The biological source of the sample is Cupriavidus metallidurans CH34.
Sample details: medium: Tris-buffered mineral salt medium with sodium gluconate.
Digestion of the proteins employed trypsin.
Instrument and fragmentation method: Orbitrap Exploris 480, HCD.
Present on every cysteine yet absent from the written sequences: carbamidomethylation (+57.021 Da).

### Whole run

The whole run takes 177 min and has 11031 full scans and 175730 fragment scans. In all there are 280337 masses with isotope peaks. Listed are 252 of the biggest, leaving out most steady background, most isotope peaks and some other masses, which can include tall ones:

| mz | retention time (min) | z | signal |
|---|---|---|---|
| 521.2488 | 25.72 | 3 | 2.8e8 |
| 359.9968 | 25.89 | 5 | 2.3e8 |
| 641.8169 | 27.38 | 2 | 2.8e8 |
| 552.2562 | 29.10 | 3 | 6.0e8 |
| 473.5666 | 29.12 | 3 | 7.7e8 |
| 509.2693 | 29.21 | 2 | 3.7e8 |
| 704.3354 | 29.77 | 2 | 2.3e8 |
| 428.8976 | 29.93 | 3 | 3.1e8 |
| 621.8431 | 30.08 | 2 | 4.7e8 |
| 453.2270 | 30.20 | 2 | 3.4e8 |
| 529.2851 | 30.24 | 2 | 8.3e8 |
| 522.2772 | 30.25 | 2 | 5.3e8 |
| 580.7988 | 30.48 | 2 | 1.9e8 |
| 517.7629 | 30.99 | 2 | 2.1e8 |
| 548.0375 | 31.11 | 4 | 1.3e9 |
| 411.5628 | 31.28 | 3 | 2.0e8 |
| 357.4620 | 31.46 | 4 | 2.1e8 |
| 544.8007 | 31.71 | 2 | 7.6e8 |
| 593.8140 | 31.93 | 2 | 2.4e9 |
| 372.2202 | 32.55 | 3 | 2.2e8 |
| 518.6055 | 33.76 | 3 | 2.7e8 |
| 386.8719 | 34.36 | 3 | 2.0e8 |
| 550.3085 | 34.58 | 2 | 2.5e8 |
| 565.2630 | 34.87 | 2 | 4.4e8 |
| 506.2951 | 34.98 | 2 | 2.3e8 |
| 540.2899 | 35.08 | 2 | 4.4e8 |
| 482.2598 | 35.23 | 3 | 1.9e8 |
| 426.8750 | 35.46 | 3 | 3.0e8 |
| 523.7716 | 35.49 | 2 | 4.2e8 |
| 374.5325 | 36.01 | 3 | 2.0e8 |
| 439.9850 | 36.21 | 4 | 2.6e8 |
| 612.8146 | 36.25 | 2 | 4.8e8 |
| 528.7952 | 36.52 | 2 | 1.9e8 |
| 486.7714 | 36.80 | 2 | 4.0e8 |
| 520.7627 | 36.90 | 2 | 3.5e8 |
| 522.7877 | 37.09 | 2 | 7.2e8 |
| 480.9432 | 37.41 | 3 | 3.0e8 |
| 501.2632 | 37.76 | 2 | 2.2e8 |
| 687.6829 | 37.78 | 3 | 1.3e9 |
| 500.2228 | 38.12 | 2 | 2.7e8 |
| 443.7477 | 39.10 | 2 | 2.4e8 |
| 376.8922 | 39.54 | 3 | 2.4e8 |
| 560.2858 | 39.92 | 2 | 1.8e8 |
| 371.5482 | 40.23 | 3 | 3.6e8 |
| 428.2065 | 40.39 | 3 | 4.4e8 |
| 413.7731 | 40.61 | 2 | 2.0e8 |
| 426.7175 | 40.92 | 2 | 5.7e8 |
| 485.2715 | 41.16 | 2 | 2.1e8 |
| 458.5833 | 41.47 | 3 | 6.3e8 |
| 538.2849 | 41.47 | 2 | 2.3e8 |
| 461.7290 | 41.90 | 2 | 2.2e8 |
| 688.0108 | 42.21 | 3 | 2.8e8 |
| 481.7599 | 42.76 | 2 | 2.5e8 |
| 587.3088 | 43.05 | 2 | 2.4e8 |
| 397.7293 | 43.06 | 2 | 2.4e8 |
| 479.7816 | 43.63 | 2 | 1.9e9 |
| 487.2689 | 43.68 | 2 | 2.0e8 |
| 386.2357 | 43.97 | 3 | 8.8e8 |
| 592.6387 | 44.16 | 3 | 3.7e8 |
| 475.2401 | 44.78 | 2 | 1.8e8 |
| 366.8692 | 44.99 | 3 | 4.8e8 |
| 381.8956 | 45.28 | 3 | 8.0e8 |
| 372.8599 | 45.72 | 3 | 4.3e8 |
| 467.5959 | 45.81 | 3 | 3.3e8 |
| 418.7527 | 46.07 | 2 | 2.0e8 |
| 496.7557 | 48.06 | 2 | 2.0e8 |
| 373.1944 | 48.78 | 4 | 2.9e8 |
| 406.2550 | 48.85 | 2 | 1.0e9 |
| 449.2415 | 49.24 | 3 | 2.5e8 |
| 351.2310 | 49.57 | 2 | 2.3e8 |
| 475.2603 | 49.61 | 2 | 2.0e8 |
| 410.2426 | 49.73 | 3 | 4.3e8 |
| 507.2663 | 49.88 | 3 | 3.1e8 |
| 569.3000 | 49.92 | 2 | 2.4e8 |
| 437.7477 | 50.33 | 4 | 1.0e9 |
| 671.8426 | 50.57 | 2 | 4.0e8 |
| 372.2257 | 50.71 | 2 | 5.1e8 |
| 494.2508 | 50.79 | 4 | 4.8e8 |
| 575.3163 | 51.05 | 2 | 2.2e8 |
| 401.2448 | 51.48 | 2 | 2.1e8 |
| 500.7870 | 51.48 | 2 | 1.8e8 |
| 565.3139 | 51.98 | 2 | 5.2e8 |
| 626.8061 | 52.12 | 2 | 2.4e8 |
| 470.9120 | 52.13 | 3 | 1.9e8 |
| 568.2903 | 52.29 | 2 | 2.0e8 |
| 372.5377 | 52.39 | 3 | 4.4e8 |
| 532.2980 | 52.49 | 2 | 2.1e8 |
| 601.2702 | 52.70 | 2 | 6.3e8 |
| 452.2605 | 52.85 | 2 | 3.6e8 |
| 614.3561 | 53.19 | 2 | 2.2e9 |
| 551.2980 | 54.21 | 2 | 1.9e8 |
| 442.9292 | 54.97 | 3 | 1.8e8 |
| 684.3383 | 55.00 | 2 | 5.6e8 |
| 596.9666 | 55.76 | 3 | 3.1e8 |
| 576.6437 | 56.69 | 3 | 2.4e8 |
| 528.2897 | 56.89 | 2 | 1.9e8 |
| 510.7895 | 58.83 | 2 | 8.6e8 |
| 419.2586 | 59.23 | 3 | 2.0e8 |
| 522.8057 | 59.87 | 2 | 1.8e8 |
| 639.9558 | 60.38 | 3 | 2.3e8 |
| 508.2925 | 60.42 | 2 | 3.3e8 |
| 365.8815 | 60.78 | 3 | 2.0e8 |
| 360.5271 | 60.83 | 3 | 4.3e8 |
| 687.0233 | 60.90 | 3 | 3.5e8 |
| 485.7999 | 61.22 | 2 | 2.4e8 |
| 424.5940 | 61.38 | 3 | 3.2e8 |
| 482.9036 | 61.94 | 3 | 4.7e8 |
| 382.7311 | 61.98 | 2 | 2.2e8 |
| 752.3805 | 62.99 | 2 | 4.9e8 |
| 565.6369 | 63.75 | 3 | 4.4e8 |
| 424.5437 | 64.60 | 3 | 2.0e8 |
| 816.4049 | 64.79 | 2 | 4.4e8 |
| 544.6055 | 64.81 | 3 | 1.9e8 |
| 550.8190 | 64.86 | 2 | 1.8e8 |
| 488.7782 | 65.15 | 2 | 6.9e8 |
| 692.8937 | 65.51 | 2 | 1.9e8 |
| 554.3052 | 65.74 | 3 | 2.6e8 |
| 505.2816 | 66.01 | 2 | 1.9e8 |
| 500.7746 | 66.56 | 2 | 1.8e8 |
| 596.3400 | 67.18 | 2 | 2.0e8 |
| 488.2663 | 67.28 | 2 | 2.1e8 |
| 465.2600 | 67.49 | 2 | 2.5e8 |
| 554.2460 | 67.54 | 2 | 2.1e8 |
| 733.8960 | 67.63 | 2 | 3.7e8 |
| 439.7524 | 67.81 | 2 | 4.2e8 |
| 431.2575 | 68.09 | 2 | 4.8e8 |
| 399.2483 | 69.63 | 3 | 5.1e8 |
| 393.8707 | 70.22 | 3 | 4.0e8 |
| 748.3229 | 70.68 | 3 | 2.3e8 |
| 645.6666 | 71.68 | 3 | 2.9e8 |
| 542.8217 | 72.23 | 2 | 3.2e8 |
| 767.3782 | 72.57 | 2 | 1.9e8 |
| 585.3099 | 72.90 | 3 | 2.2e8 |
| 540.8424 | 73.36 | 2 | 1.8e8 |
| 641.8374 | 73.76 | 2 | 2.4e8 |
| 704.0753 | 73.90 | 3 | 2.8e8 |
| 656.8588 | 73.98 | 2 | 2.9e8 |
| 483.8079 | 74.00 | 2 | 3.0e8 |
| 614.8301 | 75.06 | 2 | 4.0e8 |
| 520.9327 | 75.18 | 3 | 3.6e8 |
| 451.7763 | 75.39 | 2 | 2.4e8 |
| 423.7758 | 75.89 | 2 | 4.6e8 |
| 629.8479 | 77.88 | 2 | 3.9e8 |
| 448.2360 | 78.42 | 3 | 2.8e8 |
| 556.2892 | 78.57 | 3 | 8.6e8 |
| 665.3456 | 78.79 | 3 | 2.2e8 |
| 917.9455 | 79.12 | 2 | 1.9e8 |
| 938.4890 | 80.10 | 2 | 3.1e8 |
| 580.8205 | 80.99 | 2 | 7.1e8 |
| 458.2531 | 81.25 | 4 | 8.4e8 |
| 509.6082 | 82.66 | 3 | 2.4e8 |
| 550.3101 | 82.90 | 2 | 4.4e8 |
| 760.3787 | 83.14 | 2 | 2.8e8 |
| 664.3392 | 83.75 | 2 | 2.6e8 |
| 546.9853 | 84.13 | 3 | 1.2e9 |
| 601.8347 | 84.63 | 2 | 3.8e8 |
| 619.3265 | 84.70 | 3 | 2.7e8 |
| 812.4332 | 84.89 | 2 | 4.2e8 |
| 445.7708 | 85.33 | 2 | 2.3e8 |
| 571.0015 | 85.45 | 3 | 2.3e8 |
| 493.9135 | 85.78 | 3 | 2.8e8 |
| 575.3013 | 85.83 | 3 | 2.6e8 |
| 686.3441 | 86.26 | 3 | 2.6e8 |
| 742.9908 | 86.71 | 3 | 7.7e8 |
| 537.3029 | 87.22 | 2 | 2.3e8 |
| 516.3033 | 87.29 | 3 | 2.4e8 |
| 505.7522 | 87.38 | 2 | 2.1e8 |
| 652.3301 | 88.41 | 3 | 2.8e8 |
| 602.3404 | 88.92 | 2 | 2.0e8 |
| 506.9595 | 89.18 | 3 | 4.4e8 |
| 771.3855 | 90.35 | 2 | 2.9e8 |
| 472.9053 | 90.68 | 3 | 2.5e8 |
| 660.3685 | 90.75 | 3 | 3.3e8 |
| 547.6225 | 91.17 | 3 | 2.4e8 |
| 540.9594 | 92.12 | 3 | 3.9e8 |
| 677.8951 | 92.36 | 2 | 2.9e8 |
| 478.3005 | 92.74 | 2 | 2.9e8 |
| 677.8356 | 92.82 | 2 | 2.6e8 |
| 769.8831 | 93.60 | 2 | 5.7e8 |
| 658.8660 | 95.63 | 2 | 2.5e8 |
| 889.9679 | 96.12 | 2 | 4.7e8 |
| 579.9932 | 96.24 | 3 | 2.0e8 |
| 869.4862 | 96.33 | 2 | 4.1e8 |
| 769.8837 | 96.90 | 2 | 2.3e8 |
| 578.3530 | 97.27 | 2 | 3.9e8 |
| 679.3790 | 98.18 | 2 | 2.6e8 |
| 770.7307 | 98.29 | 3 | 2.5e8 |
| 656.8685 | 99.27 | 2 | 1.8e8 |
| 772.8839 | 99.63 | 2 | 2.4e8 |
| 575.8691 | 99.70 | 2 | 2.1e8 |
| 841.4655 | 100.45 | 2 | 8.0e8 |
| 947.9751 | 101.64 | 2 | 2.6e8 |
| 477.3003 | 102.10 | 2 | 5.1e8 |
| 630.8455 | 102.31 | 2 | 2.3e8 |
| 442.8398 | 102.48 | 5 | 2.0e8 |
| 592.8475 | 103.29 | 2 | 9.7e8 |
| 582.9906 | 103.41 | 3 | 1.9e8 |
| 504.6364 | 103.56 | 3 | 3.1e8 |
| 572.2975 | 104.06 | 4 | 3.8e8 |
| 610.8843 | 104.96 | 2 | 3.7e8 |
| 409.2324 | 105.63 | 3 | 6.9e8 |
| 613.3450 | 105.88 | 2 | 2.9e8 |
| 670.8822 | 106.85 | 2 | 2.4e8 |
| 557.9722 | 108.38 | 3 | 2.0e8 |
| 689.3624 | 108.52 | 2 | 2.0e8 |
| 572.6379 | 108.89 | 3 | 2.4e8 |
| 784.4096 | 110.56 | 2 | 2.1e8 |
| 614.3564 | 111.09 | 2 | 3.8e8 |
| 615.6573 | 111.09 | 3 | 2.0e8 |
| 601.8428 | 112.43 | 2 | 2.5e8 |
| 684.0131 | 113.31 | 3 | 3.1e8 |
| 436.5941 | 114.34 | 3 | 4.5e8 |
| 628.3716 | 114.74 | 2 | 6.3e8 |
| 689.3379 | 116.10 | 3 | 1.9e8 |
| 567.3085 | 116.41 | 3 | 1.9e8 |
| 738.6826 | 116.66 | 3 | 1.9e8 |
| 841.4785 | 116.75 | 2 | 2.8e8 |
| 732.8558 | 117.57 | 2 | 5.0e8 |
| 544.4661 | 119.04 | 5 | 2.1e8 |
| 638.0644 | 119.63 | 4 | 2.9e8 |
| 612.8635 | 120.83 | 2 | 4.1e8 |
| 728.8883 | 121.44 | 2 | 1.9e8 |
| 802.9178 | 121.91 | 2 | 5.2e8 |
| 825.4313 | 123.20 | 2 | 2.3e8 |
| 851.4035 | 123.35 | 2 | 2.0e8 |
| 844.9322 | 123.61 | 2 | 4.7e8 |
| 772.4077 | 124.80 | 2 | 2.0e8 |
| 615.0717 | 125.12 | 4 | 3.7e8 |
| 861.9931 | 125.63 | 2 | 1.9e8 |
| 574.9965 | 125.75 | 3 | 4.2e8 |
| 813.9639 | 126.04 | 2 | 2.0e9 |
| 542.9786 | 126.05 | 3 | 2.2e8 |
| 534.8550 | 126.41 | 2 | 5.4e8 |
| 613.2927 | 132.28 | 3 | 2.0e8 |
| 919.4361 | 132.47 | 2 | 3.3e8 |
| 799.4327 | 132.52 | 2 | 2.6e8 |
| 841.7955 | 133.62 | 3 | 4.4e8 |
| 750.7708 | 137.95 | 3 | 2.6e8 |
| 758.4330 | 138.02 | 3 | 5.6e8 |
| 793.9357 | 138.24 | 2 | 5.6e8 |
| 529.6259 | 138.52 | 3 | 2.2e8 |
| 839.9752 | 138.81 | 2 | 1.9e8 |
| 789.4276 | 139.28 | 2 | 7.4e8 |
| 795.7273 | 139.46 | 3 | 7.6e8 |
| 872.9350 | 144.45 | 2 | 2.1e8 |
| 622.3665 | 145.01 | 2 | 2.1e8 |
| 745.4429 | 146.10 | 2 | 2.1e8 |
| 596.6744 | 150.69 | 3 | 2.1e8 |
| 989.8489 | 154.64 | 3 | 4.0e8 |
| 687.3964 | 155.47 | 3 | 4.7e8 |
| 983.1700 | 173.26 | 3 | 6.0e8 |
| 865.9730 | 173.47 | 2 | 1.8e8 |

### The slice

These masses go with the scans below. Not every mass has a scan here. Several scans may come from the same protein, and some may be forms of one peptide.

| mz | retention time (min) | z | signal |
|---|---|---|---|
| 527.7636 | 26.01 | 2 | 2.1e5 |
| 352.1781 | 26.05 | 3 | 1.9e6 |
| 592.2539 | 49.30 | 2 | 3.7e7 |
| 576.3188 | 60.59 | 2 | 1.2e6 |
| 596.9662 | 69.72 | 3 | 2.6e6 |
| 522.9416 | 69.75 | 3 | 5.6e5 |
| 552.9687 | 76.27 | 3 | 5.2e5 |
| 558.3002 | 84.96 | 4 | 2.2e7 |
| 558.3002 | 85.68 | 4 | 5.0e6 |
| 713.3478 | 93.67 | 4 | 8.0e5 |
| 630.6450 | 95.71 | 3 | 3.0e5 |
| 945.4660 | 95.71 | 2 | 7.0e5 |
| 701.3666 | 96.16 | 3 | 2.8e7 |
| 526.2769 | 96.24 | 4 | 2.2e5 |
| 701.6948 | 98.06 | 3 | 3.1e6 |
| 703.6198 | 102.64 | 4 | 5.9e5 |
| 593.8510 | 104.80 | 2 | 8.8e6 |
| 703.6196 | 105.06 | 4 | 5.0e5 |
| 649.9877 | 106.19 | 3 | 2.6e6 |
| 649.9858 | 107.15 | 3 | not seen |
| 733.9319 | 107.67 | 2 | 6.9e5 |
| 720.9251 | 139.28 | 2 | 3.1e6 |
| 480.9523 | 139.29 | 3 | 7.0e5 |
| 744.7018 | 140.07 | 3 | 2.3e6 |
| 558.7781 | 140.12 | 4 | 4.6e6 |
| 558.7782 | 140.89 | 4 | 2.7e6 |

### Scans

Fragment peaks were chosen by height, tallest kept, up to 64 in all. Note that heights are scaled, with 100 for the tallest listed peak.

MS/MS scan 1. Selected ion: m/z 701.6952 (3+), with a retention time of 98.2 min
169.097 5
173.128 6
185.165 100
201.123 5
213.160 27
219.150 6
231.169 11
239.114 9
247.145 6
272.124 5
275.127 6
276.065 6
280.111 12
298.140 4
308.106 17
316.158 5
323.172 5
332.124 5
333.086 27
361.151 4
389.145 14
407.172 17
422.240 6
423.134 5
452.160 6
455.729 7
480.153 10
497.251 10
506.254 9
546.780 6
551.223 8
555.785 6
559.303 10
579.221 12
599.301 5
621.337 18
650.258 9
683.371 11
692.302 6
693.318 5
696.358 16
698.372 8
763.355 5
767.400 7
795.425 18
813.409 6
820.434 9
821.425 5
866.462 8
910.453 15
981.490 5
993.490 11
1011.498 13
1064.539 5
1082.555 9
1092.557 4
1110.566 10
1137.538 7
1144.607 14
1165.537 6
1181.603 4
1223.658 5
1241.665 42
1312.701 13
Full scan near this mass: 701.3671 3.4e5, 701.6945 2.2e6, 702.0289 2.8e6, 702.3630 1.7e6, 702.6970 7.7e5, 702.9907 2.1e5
Ion assignments: 231.169 [y2 +VI] | 683.371 [y6] | 820.434 [y7 +H] | 1144.607 [y10 +PQV] | 1241.665 [y11 +P] | 621.337 [y11^2] | 1312.701 [y12 +A] | 213.160 [b2 +LV] | 692.302 [b6] | 1223.658 [y11-H2O] | 185.165 [a2] | 272.124 [VGD internal] | 323.172 [PPQ internal] | 333.086 [GDC internal] | 407.172 [CFV internal] | 422.240 [PPQV internal] | 423.134 [DCF internal] | 480.153 [GDCF internal] | 559.303 [PPQVH internal] | 599.301 [PQVHH internal] | 696.358 [PPQVHH internal] | 698.372 [PQVHHV internal]
Likeliest peptide: LVGDCFVAPPQVHHVN(+0.98)TVI (85%)
From: ABM domain-containing protein (Rmet_4862, Q1LDQ2)

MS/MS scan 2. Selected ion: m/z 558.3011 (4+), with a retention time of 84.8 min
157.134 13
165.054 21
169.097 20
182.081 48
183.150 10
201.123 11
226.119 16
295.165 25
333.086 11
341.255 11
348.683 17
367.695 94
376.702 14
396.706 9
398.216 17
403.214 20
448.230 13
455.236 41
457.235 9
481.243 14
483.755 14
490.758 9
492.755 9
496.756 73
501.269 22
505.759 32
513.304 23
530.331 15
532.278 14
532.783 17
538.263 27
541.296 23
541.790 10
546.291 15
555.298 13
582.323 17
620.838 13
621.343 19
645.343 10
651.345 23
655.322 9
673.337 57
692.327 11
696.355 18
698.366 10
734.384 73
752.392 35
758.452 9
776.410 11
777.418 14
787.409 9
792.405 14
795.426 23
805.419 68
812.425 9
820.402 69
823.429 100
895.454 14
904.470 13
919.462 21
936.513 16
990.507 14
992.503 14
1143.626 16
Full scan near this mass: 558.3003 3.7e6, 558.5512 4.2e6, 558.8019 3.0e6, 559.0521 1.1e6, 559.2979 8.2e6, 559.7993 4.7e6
Ion assignments: 1143.626 [y10] | 620.838 [y11^2 +P] | 341.255 [b3 +KLV] | 513.304 [b5 +GD] | 673.337 [b6 +C] | 820.402 [b7 +F] | 919.462 [b8 +V] | 990.507 [b9 +A] | 655.322 [b6-H2O] | 645.343 [a6] | 792.405 [a7] | 621.343 [y11^2 iso1]
Likeliest peptide: KLVGDCFVAPPQVHHVNTVI (90%)
From: ABM domain-containing protein (Rmet_4862, Q1LDQ2)

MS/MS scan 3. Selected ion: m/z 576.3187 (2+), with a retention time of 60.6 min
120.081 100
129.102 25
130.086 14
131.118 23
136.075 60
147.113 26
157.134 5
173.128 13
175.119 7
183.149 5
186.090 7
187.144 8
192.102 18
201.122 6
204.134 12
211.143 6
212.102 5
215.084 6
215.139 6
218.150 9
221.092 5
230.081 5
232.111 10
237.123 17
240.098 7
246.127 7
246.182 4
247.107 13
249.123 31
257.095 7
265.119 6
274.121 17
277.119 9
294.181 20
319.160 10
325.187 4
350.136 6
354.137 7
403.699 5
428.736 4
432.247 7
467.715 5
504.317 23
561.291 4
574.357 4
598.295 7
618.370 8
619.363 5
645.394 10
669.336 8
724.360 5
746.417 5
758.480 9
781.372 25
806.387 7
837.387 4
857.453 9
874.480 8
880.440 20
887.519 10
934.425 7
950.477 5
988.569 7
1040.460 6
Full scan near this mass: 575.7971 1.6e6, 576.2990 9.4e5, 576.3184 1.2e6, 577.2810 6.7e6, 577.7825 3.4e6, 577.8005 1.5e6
Ion assignments: 147.113 [y1 +K] | 246.182 [y2 +V] | 574.357 [y5 +NTL] | 645.394 [y6 +A] | 758.480 [y7 +L] | 887.519 [y8 +E] | 988.569 [y9 +T] | 265.119 [b2 +YT] | 129.102 [y1-H2O] | 130.086 [y1-NH3] | 247.107 [b2-H2O] | 237.123 [a2] | 136.075 [immonium Y]
Likeliest peptide: YTELANTLVK (99%)
From: Transcriptional regulator, GntR family (Rmet_5470, Q1LBZ7)
Further peaks fit a co-eluting peptide: LCVGYELDGK, charge 2, m/z 577.28; its peaks: 204.134 [y2] | 274.121 [b2] | 319.160 [y3] | 432.247 [y4] | 561.291 [y5] | 781.372 [y7] | 880.440 [y8]

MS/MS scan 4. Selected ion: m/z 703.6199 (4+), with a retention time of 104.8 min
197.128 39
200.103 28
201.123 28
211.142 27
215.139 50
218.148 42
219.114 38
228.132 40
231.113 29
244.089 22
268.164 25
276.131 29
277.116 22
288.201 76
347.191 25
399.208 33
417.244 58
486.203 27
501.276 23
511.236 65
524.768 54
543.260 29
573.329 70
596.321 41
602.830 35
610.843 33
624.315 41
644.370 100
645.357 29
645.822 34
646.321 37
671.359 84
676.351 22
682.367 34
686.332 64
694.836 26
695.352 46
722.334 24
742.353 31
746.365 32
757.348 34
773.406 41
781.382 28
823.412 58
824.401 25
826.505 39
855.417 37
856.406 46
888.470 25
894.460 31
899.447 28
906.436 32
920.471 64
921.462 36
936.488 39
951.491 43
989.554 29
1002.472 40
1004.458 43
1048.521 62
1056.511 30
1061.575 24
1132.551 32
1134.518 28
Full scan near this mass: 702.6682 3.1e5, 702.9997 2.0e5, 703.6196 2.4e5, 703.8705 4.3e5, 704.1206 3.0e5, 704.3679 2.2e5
Ion assignments: 218.148 [y2 +AK] | 417.244 [y4 +AQ] | 573.329 [y6 +GV] | 644.370 [y7 +A] | 773.406 [y8 +E] | 920.471 [y9 +F] | 1048.521 [y10 +Q] | 524.768 [y10^2] | 511.236 [b4] | 624.315 [b5 +I] | 695.352 [b6 +A] | 823.412 [b7 +Q] | 936.488 [b8 +I] | 201.123 [y2-NH3] | 596.321 [a5] | 228.132 [AGV internal]
Likeliest peptide: MIHEIAQITIKPGMEAQFEAGVAQAK (90%)
From: ABM domain-containing protein (Rmet_4862, Q1LDQ2)

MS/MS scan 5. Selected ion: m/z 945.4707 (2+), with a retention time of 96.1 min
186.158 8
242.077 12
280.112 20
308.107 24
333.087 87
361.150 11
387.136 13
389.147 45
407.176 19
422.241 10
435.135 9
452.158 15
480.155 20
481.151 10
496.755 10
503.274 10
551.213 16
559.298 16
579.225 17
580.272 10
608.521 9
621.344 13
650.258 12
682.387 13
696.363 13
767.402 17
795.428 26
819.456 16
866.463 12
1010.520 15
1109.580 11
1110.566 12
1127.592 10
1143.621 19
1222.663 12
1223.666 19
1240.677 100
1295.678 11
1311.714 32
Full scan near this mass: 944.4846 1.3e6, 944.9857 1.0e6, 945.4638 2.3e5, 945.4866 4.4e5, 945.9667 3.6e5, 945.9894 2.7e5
Compared with scan 2, this peptide measures about 340.25 Da lighter. The peaks in common include scan 2's y10. Shifted by that mass: scan 2's b6 to 333.087 (b3 here), b7 to 480.155 (b4 here), b8 to 579.225 (b5 here), b9 to 650.258 (b6 here).
Ion assignments: 682.387 [y6] | 819.456 [y7 +H] | 1143.621 [y10 +PQV] | 1240.677 [y11 +P] | 1311.714 [y12 +A] | 333.087 [b3 +GDC] | 480.155 [b4 +F] | 579.225 [b5 +V] | 650.258 [b6 +A] | 1222.663 [y11-H2O] | 1223.666 [y11-NH3] | 452.158 [a4] | 280.112 [CF-CO internal] | 308.107 [CF internal] | 407.176 [CFV internal] | 422.241 [PPQV internal] | 559.298 [PPQVH internal]
Likeliest peptide: GDCFVAPPQVHHVNTVI (90%)
From: ABM domain-containing protein (Rmet_4862, Q1LDQ2)

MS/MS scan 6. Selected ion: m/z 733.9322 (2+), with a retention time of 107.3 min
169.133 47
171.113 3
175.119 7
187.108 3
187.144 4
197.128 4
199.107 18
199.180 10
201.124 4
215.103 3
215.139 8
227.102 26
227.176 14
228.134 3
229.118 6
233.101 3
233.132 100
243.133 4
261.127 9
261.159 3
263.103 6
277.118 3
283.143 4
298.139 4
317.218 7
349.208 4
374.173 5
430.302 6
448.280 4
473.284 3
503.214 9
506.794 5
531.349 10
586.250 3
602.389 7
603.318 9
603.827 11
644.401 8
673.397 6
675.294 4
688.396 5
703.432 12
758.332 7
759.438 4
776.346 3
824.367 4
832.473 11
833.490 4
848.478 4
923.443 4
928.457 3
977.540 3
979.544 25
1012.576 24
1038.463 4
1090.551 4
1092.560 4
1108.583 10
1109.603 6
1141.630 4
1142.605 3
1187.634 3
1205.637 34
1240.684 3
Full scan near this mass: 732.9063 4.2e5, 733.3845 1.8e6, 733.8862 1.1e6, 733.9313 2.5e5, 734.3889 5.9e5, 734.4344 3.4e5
Ion assignments: 175.119 [y1 +R] | 688.396 [y6] | 759.438 [y7 +A] | 1012.576 [y10 +PGV] | 506.794 [y10^2] | 1141.630 [y11 +E] | 1240.684 [y12 +V] | 227.176 [b2 +LL] | 199.180 [a2]
Likeliest peptide: LLVEPGVAGLEITR (90%)
From: Transcriptional regulator, GntR family (Rmet_5470, Q1LBZ7)
Further peaks fit a co-eluting peptide: M(+15.99)LPEFETATLGLK, charge 2, m/z 733.38; its peaks: 261.127 [b2] | 317.218 [y3] | 430.302 [y4] | 531.349 [y5] | 602.389 [y6] | 703.432 [y7] | 832.473 [y8] | 979.544 [y9] | 1108.583 [y10] | 1205.637 [y11]

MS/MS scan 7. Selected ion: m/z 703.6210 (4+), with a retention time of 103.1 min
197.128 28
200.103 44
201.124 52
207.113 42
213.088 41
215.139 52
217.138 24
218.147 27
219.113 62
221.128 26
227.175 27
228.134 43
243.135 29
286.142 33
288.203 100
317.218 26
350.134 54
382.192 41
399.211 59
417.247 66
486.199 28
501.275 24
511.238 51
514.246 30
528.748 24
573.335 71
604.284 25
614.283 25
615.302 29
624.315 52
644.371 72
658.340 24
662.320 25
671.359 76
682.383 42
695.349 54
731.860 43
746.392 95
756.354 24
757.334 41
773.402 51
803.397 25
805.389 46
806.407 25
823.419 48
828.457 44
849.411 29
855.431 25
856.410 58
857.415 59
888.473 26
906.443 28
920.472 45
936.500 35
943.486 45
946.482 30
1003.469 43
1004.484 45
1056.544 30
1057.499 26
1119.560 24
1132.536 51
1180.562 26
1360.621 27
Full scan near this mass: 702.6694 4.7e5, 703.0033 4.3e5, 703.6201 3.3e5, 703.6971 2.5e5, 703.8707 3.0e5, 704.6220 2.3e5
Same precursor as scan 4, but 2 min earlier. Recurring here: that scan's b7, b8, y2, y4, y6, y7, y8 and y9.
Ion assignments: 218.147 [y2 +AK] | 417.247 [y4 +AQ] | 573.335 [y6 +GV] | 644.371 [y7 +A] | 773.402 [y8 +E] | 920.472 [y9 +F] | 1119.560 [y11 +AQ] | 382.192 [b3 +MIH] | 511.238 [b4 +E] | 624.315 [b5 +I] | 695.349 [b6 +A] | 823.419 [b7 +Q] | 936.500 [b8 +I] | 946.482 [b17^2] | 201.124 [y2-NH3] | 805.389 [b7-H2O] | 217.138 [a2] | 228.134 [AGV internal] | 486.199 [PGMEA internal]
Likeliest peptide: MIHEIAQITIKPGMEAQFEAGVAQAK (99%)
From: ABM domain-containing protein (Rmet_4862, Q1LDQ2)

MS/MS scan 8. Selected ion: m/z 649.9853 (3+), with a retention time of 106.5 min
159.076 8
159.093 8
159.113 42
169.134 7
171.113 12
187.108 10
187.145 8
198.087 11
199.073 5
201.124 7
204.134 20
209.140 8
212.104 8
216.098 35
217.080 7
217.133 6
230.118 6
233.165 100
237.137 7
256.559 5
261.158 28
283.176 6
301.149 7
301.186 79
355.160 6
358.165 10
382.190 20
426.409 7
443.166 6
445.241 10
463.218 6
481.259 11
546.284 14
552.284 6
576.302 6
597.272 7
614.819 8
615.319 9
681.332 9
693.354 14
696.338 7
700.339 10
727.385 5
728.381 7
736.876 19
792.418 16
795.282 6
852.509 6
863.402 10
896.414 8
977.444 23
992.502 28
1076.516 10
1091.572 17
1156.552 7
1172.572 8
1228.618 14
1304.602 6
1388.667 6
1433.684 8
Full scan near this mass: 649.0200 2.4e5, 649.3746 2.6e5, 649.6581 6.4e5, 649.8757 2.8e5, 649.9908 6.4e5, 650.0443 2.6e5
Ion assignments: 700.339 [y6] | 863.402 [y7 +Y] | 977.444 [y8 +N] | 1076.516 [y9 +V] | 187.108 [b2 +SV] | 301.149 [b3 +N] | 1172.572 [y10-NH3] | 1388.667 [b13-H2O] | 159.113 [a2]
Likeliest peptide: SVNTIEDLVNYASHTER (99%)
From: Transcriptional regulator, GntR family (Rmet_5470, Q1LBZ7)

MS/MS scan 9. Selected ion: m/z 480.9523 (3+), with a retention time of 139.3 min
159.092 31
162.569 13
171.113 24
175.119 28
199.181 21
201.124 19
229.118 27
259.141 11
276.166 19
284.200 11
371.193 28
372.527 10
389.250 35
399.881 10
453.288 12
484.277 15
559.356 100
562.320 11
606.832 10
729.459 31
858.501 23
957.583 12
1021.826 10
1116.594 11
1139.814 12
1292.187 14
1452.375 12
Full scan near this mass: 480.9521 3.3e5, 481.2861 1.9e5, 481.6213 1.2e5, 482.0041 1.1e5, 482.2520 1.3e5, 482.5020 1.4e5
Ion assignments: 175.119 [y1 +R] | 276.166 [y2 +T] | 389.250 [y3 +I] | 559.356 [y5 +GL] | 729.459 [y7 +GL] | 858.501 [y8 +E] | 957.583 [y9 +V] | 371.193 [b4] | 484.277 [b5 +I] | 259.141 [y2-NH3] | 171.113 [GL internal] | 201.124 [LD-CO internal] | 229.118 [LD internal]
Likeliest peptide: AALDIVEGLGLITR (99%)
From: Transcriptional regulator, GntR family (Rmet_5470, Q1LBZ7)

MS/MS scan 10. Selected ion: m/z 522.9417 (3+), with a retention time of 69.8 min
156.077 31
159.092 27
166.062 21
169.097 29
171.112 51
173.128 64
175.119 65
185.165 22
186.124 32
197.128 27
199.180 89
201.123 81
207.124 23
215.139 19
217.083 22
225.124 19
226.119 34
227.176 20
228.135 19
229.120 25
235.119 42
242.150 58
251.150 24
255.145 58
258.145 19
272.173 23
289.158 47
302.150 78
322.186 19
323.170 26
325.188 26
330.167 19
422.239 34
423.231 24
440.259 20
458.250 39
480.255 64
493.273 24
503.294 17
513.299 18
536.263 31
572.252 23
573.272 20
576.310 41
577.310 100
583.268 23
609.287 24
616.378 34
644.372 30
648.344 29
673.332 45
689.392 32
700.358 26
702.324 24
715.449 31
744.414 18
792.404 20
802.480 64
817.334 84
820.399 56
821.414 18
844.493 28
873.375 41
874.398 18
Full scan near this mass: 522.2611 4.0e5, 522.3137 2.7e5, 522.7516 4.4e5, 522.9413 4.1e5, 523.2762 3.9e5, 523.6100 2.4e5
Compared with scan 2, this peptide measures about 663.37 Da lighter. The peaks in common include that scan's b5, b6 and b7. Moved by the same mass, divided by the ion's charge: that scan's y10 to 480.255 (y4 here), y11^2 to 289.158 (y5^2 here).
Ion assignments: 156.077 [y1 +H] | 255.145 [y2 +V] | 480.255 [y4 +PQ] | 577.310 [y5 +P] | 289.158 [y5^2] | 648.344 [y6 +A] | 513.299 [b5] | 673.332 [b6 +C] | 820.399 [b7 +F] | 792.404 [a7]
Likeliest peptide: KLVGDCFVAPPQVH (99%)
From: ABM domain-containing protein (Rmet_4862, Q1LDQ2)

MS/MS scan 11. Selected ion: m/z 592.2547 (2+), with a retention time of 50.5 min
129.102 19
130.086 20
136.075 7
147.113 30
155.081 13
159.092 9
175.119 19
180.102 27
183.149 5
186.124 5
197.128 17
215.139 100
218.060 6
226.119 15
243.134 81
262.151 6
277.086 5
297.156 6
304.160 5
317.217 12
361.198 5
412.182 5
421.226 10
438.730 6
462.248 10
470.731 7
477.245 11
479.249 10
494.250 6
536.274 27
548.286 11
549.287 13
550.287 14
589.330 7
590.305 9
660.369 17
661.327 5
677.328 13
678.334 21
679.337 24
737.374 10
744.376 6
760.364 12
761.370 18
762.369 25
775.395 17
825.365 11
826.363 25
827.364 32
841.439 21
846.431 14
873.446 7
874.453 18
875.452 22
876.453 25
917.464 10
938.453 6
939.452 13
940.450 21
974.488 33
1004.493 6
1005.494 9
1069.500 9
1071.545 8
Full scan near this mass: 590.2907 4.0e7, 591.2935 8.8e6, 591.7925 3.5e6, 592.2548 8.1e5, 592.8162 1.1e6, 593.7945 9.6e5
Ion assignments: 175.119 [y1 +R] | 361.198 [y2 +W] | 462.248 [y3 +T] | 590.305 [y4 +Q] | 737.374 [y5 +F] | 159.092 [immonium W]
Likeliest peptide: ESDDFQTWR (90%)
From: ABM domain-containing protein (Rmet_4862, Q1LDQ2)
Further peaks fit a co-eluting peptide: IPGAADAATLER, charge 2, m/z 592.82; its peaks: 304.160 [y2] | 589.330 [y5] | 660.369 [y6] | 775.395 [y7] | 846.431 [y8] | 917.464 [y9] | 974.488 [y10] | 1071.545 [y11]

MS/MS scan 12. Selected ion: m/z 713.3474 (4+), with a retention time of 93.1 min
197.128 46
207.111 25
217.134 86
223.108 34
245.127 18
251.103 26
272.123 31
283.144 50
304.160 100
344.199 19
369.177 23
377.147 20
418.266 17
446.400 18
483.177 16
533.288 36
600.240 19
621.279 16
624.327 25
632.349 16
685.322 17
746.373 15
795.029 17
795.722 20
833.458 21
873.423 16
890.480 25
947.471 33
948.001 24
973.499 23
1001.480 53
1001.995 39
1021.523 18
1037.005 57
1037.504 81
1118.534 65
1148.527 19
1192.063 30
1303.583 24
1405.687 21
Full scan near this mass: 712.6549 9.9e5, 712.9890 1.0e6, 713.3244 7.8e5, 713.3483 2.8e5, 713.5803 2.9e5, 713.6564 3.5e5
Ion assignments: no ion series assigned
Likeliest peptide: unknown

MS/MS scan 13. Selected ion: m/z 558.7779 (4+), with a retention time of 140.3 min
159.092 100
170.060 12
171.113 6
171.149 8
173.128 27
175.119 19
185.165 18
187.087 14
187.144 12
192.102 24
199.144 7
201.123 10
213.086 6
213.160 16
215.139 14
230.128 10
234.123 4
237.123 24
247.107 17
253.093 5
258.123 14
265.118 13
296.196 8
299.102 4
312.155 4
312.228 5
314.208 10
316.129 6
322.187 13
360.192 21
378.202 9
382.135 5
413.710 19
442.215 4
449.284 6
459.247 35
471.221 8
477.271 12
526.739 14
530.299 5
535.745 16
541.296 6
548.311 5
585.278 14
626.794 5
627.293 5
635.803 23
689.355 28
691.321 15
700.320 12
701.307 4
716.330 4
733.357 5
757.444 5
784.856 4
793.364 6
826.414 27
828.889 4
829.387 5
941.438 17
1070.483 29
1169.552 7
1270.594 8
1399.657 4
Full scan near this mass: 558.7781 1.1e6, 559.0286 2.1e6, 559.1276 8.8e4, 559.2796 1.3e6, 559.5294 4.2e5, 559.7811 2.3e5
Ion assignments: 175.119 [y1 +R] | 322.187 [y2 +F] | 459.247 [y3 +H] | 230.128 [y3^2] | 689.355 [y5 +MV] | 826.414 [y6 +H] | 413.710 [y6^2] | 941.438 [y7 +D] | 471.221 [y7^2] | 1070.483 [y8 +E] | 535.745 [y8^2] | 1169.552 [y9 +V] | 585.278 [y9^2] | 1270.594 [y10 +T] | 635.803 [y10^2] | 700.320 [y11^2 +E] | 793.364 [y12^2 +W] | 828.889 [y13^2 +A] | 265.118 [b2 +YT] | 378.202 [b3 +L] | 477.271 [b4 +V] | 442.215 [y3-NH3] | 526.739 [y8-H2O^2] | 626.794 [y10-H2O^2] | 627.293 [y10-NH3^2] | 691.321 [y11-H2O^2] | 784.856 [y12-NH3^2] | 247.107 [b2-H2O] | 360.192 [b3-H2O] | 237.123 [a2] | 171.113 [VA internal] | 171.149 [VV-CO internal] | 173.128 [TV-CO internal] | 185.165 [LV-CO internal] | 187.144 [TL-CO internal] | 199.144 [VV internal] | 201.123 [TV internal] | 213.160 [LV internal] | 215.139 [TL internal] | 253.093 [DH internal] | 258.123 [AW internal] | 296.196 [TLV-H2O internal] | 312.228 [LVV internal] | 314.208 [TLV internal] | 316.129 [WE internal] | 382.135 [EDH internal] | 159.092 [immonium W] | 829.387 [y13^2 iso1]
Likeliest peptide: YTLVVAWETVEDHMVHFR (99%)
From: ABM domain-containing protein (Rmet_4862, Q1LDQ2)

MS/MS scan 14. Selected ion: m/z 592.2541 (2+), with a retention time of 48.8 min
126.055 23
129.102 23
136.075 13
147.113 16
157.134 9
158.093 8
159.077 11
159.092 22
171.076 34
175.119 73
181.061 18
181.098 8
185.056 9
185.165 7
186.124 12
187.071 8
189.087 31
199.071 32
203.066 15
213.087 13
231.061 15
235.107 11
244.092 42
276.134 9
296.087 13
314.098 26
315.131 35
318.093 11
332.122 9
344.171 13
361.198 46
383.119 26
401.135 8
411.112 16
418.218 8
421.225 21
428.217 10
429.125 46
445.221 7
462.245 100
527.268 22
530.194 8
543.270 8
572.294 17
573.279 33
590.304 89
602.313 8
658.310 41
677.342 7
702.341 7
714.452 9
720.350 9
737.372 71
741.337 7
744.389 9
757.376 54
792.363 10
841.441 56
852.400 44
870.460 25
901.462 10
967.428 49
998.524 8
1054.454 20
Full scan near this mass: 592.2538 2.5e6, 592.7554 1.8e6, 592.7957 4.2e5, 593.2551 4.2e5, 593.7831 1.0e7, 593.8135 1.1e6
Same precursor as scan 11, but 2 min earlier. The peaks in common include scan 11's y1, y2, y3, y4 and y5.
Ion assignments: 175.119 [y1 +R] | 361.198 [y2 +W] | 462.245 [y3 +T] | 590.304 [y4 +Q] | 737.372 [y5 +F] | 852.400 [y6 +D] | 967.428 [y7 +D] | 1054.454 [y8 +S] | 158.093 [y1-NH3] | 344.171 [y2-NH3] | 445.221 [y3-NH3] | 572.294 [y4-H2O] | 573.279 [y4-NH3] | 720.350 [y5-NH3] | 199.071 [b2-H2O] | 314.098 [b3-H2O] | 429.125 [b4-H2O] | 189.087 [a2] | 185.056 [SD-H2O internal] | 203.066 [SD internal] | 231.061 [DD internal] | 276.134 [FQ internal] | 318.093 [SDD internal] | 159.092 [immonium W]
Likeliest peptide: ESDDFQTWR (99%)
From: ABM domain-containing protein (Rmet_4862, Q1LDQ2)

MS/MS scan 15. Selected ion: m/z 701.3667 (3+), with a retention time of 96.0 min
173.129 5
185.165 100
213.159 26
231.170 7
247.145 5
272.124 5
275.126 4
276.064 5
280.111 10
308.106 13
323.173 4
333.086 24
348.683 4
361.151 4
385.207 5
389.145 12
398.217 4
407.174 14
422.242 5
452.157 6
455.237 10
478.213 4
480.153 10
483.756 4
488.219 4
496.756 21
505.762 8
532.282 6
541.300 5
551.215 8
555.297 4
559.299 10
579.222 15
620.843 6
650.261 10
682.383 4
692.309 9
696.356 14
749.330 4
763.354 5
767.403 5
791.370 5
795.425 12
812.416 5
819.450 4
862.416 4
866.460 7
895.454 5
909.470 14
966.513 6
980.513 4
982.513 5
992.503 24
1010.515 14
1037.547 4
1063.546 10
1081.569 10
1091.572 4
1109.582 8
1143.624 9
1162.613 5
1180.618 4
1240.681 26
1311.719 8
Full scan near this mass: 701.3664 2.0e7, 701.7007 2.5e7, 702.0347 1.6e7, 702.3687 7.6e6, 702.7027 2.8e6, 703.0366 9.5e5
Relative to scan 1, this peptide measures about 0.99 Da lighter. The peaks in common include scan 1's b2, b6 and y2. Shifted by that mass, divided by the ion's charge: that scan's y6 to 682.383, y7 to 819.450, y10 to 1143.624, y11 to 1240.681, y11^2 to 620.843.
Ion assignments: 231.170 [y2 +VI] | 682.383 [y6] | 819.450 [y7 +H] | 1143.624 [y10 +PQV] | 1240.681 [y11 +P] | 620.843 [y11^2] | 1311.719 [y12 +A] | 213.159 [b2 +LV] | 385.207 [b4 +GD] | 692.309 [b6 +CF] | 791.370 [b7 +V] | 862.416 [b8 +A] | 185.165 [a2] | 272.124 [VGD internal] | 323.173 [PPQ internal] | 333.086 [GDC internal] | 407.174 [CFV internal] | 422.242 [PPQV internal] | 478.213 [CFVA internal] | 480.153 [GDCF internal] | 559.299 [PPQVH internal] | 696.356 [PPQVHH internal]
Likeliest peptide: LVGDCFVAPPQVHHVNTVI (99%)
From: ABM domain-containing protein (Rmet_4862, Q1LDQ2)

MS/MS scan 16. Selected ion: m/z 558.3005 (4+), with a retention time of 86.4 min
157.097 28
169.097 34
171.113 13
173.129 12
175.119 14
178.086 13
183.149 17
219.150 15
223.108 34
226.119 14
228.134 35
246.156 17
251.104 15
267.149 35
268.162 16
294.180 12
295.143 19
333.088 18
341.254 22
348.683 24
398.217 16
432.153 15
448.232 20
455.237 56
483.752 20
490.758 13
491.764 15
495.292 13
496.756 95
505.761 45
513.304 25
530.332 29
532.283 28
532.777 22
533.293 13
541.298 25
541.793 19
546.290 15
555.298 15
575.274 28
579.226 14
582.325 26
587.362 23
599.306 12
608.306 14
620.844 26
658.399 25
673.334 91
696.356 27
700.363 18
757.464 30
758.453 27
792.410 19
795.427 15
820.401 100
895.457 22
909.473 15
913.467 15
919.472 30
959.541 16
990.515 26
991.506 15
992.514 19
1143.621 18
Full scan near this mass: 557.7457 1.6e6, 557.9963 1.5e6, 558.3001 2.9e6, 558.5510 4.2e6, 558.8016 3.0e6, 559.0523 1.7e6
The same precursor as scan 2, but 2 min later. The peaks in common include scan 2's b3, b5, b6, b7, b8, b9, y10 and y11^2.
Ion assignments: 1143.621 [y10] | 620.844 [y11^2 +P] | 341.254 [b3 +KLV] | 513.304 [b5 +GD] | 673.334 [b6 +C] | 820.401 [b7 +F] | 919.472 [b8 +V] | 990.515 [b9 +A] | 700.363 [b19^3] | 495.292 [b5-H2O] | 991.506 [b18-H2O^2] | 792.410 [a7] | 333.088 [GDC internal] | 432.153 [VGDC internal] | 599.306 [PQVHH internal] | 696.356 [PPQVHH internal]
Likeliest peptide: KLVGDCFVAPPQVHHVNTVI (90%)
From: ABM domain-containing protein (Rmet_4862, Q1LDQ2)

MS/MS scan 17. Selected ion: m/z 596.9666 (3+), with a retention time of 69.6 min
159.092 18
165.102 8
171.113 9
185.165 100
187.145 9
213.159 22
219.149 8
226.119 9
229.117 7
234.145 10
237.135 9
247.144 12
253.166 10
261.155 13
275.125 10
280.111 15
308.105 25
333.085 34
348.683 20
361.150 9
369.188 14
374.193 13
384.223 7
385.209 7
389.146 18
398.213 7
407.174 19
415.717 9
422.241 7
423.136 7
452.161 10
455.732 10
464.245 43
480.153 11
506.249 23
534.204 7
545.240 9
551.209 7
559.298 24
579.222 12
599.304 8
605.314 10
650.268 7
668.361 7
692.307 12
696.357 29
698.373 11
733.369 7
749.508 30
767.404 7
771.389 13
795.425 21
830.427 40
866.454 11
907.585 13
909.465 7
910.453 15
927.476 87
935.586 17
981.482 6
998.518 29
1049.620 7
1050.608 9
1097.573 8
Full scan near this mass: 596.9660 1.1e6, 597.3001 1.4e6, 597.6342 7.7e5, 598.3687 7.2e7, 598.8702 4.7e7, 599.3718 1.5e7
Compared with scan 15, this peptide measures about 313.20 Da lighter. Shared peaks include that scan's b2, b4 and b6. Moved by the same mass, divided by the ion's charge: scan 15's y6 to 369.188 (y3 here), y7 to 506.249 (y4 here), y10 to 830.427 (y7 here), y11 to 927.476 (y8 here), y11^2 to 464.245 (y8^2 here).
Ion assignments: 369.188 [y3 +HVN] | 506.249 [y4 +H] | 605.314 [y5 +V] | 733.369 [y6 +Q] | 830.427 [y7 +P] | 415.717 [y7^2] | 927.476 [y8 +P] | 464.245 [y8^2] | 998.518 [y9 +A] | 1097.573 [y10 +V] | 213.159 [b2 +LV] | 385.209 [b4 +GD] | 545.240 [b5 +C] | 692.307 [b6 +F] | 910.453 [y8-NH3] | 455.732 [y8-NH3^2] | 981.482 [y9-NH3] | 185.165 [a2] | 171.113 [VA internal] | 219.149 [FV-CO internal] | 226.119 [PQ internal] | 237.135 [VH internal] | 247.144 [FV internal] | 275.125 [HH internal] | 280.111 [CF-CO internal] | 308.105 [CF internal] | 333.085 [GDC internal] | 374.193 [VHH internal] | 407.174 [CFV internal] | 422.241 [PPQV internal] | 423.136 [DCF internal] | 480.153 [GDCF internal] | 559.298 [PPQVH internal] | 599.304 [PQVHH internal] | 696.357 [PPQVHH internal] | 698.373 [PQVHHV internal]
Likeliest peptide: LVGDCFVAPPQVHHVN (99%)
From: ABM domain-containing protein (Rmet_4862, Q1LDQ2)

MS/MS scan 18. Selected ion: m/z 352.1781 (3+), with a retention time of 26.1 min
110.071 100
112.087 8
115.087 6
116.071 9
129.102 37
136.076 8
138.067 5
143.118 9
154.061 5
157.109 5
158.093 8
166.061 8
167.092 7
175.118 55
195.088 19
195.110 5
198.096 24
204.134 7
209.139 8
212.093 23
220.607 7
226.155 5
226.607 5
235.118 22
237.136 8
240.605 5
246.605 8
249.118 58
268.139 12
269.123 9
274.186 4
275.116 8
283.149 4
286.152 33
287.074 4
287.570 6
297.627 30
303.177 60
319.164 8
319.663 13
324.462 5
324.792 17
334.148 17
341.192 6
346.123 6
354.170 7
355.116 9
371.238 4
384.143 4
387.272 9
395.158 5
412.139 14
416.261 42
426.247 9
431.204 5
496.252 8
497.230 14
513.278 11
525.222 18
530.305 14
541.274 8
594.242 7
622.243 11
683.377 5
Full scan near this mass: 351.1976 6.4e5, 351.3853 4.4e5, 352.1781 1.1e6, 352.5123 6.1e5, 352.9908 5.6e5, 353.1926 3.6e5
Ion assignments: 175.118 [y1 +R] | 303.177 [y2 +Q] | 416.261 [y3 +L] | 530.305 [y4 +N] | 355.116 [b3 +GCH] | 412.139 [b4 +G] | 525.222 [b5 +L] | 157.109 [y1-H2O] | 158.093 [y1-NH3] | 286.152 [y2-NH3] | 513.278 [y4-NH3] | 683.377 [y6-NH3] | 622.243 [b6-NH3] | 384.143 [a4] | 497.230 [a5] | 167.092 [HG-CO internal] | 195.088 [HG internal] | 110.071 [immonium H] | 112.087 [immonium R-NH3]
Likeliest peptide: GCHGLNLQR (99%)
From: ABM domain-containing protein (Rmet_4862, Q1LDQ2)

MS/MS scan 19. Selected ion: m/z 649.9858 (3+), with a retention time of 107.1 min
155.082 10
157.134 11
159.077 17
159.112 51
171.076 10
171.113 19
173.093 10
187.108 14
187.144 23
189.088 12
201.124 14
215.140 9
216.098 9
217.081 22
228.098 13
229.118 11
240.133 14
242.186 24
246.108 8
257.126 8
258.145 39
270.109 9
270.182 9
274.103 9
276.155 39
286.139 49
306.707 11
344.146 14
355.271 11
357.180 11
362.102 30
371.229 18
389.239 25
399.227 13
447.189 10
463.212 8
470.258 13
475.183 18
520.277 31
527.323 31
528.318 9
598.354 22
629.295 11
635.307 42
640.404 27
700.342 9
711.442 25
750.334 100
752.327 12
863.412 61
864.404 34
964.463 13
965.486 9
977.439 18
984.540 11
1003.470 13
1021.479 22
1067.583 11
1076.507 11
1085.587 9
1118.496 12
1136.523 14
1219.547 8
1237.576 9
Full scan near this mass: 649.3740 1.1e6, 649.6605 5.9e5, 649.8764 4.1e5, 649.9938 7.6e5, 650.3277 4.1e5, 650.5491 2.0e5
Same precursor as scan 8. The peaks in common include that scan's b2, y6, y7, y8 and y9.
Ion assignments: 629.295 [y5] | 700.342 [y6 +A] | 863.412 [y7 +Y] | 977.439 [y8 +N] | 1076.507 [y9 +V] | 187.108 [b2 +SV] | 159.112 [a2]
Likeliest peptide: SVNTIEDLVNYASHTER (90%)
From: Transcriptional regulator, GntR family (Rmet_5470, Q1LBZ7)
Further peaks fit a co-eluting peptide: LKLGDIATDGTLDDMIEK, charge 3, m/z 650.00; its peaks: 242.186 [b2] | 276.155 [y2] | 355.271 [b3] | 389.239 [y3] | 520.277 [y4] | 635.307 [y5] | 640.404 [b6] | 711.442 [b7] | 750.334 [y6] | 964.463 [y8] | 984.540 [b10] | 1021.479 [y9] | 1085.587 [b11]

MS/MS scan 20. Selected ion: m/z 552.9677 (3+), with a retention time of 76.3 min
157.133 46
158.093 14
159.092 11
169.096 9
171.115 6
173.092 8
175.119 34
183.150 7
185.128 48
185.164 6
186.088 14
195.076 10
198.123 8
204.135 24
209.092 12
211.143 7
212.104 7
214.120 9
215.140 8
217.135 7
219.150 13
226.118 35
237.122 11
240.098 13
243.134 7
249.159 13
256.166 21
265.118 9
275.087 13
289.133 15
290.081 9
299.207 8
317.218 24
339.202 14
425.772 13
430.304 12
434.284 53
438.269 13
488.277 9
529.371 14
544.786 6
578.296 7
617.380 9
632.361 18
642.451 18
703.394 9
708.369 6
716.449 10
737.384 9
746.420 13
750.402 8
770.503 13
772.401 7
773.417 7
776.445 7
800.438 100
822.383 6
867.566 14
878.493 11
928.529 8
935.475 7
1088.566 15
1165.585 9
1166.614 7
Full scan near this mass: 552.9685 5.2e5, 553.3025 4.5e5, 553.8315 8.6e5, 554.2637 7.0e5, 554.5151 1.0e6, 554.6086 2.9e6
Ion assignments: 175.119 [y1 +R] | 703.394 [y6] | 800.438 [y7 +P] | 928.529 [y8 +K] | 1088.566 [y9 +C] | 544.786 [y9^2] | 772.401 [y14^2] | 185.128 [b2 +LA] | 256.166 [b3 +A] | 158.093 [y1-NH3] | 157.133 [a2] | 214.120 [AAA internal] | 226.118 [PGA internal] | 159.092 [immonium W]
Likeliest peptide: LAAALECKPGATWLR (99%)
From: Transcriptional regulator, GntR family (Rmet_5470, Q1LBZ7)

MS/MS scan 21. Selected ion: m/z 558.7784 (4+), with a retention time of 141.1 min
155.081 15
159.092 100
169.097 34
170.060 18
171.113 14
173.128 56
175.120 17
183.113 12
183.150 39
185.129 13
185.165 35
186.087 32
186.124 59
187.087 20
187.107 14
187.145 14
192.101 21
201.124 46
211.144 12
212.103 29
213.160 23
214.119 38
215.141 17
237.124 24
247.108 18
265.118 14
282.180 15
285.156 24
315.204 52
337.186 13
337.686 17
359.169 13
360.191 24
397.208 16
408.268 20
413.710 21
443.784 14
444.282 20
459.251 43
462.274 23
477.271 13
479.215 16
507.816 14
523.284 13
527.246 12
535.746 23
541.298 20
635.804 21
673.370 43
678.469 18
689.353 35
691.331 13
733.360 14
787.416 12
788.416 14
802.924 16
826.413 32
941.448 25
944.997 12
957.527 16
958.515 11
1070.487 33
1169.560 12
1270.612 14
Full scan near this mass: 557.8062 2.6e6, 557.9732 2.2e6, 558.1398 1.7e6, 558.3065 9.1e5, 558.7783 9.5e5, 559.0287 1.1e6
The same precursor as scan 13. Shared peaks include scan 13's y6, y6^2, y7, y8, y8^2, y9, y10 and y10^2.
Ion assignments: 175.120 [y1 +R] | 459.251 [y3 +HF] | 689.353 [y5 +MV] | 826.413 [y6 +H] | 413.710 [y6^2] | 941.448 [y7 +D] | 1070.487 [y8 +E] | 535.746 [y8^2] | 1169.560 [y9 +V] | 1270.612 [y10 +T] | 635.804 [y10^2] | 265.118 [b2 +YT] | 477.271 [b4 +LV] | 541.298 [y4-NH3] | 691.331 [y11-H2O^2] | 247.108 [b2-H2O] | 360.191 [b3-H2O] | 237.124 [a2] | 159.092 [immonium W]
Likeliest peptide: YTLVVAWETVEDHMVHFR (99%)
From: ABM domain-containing protein (Rmet_4862, Q1LDQ2)

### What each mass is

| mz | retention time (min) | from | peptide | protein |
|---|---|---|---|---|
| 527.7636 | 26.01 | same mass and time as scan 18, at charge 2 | GCHGLNLQR | ABM domain-containing protein (Q1LDQ2) |
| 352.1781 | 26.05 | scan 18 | GCHGLNLQR | ABM domain-containing protein (Q1LDQ2) |
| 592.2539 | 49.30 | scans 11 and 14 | ESDDFQTWR | ABM domain-containing protein (Q1LDQ2) |
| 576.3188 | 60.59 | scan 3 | YTELANTLVK | Transcriptional regulator, GntR family (Q1LBZ7) |
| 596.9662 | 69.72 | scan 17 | LVGDCFVAPPQVHHVN | ABM domain-containing protein (Q1LDQ2) |
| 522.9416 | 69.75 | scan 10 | KLVGDCFVAPPQVH | ABM domain-containing protein (Q1LDQ2) |
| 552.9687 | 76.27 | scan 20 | LAAALECKPGATWLR | Transcriptional regulator, GntR family (Q1LBZ7) |
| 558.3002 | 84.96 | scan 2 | KLVGDCFVAPPQVHHVNTVI | ABM domain-containing protein (Q1LDQ2) |
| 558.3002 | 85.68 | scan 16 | KLVGDCFVAPPQVHHVNTVI | ABM domain-containing protein (Q1LDQ2) |
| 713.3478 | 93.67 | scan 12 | no label | - |
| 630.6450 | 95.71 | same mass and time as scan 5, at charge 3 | GDCFVAPPQVHHVNTVI | ABM domain-containing protein (Q1LDQ2) |
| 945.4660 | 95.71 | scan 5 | GDCFVAPPQVHHVNTVI | ABM domain-containing protein (Q1LDQ2) |
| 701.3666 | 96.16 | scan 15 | LVGDCFVAPPQVHHVNTVI | ABM domain-containing protein (Q1LDQ2) |
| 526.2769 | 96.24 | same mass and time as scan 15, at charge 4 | LVGDCFVAPPQVHHVNTVI | ABM domain-containing protein (Q1LDQ2) |
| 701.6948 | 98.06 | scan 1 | LVGDCFVAPPQVHHVN(+0.98)TVI | ABM domain-containing protein (Q1LDQ2) |
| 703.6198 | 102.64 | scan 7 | MIHEIAQITIKPGMEAQFEAGVAQAK | ABM domain-containing protein (Q1LDQ2) |
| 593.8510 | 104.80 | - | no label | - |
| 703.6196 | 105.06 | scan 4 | MIHEIAQITIKPGMEAQFEAGVAQAK | ABM domain-containing protein (Q1LDQ2) |
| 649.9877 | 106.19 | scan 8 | SVNTIEDLVNYASHTER | Transcriptional regulator, GntR family (Q1LBZ7) |
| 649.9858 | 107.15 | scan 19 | SVNTIEDLVNYASHTER | Transcriptional regulator, GntR family (Q1LBZ7) |
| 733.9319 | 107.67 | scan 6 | LLVEPGVAGLEITR | Transcriptional regulator, GntR family (Q1LBZ7) |
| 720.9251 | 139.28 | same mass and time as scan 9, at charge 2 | AALDIVEGLGLITR | Transcriptional regulator, GntR family (Q1LBZ7) |
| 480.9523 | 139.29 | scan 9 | AALDIVEGLGLITR | Transcriptional regulator, GntR family (Q1LBZ7) |
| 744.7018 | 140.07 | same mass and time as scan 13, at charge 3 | YTLVVAWETVEDHMVHFR | ABM domain-containing protein (Q1LDQ2) |
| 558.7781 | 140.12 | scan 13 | YTLVVAWETVEDHMVHFR | ABM domain-containing protein (Q1LDQ2) |
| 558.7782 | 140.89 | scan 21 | YTLVVAWETVEDHMVHFR | ABM domain-containing protein (Q1LDQ2) |

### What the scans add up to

- Scans 1, 2, 4, 5, 7, 10, 11, 13, 14, 15, 16, 17, 18 and 21: 9 peptides of ABM domain-containing protein (Rmet_4862, Q1LDQ2). These scans cover residues 1-26, 34-42 and 50-96 of its 96 residues.
- Scans 3, 6, 8, 9, 19 and 20: 5 peptides of Transcriptional regulator, GntR family (Rmet_5470, Q1LBZ7). These scans cover residues 3-12, 44-57, 77-93, 107-121 and 194-207 of its 242 residues.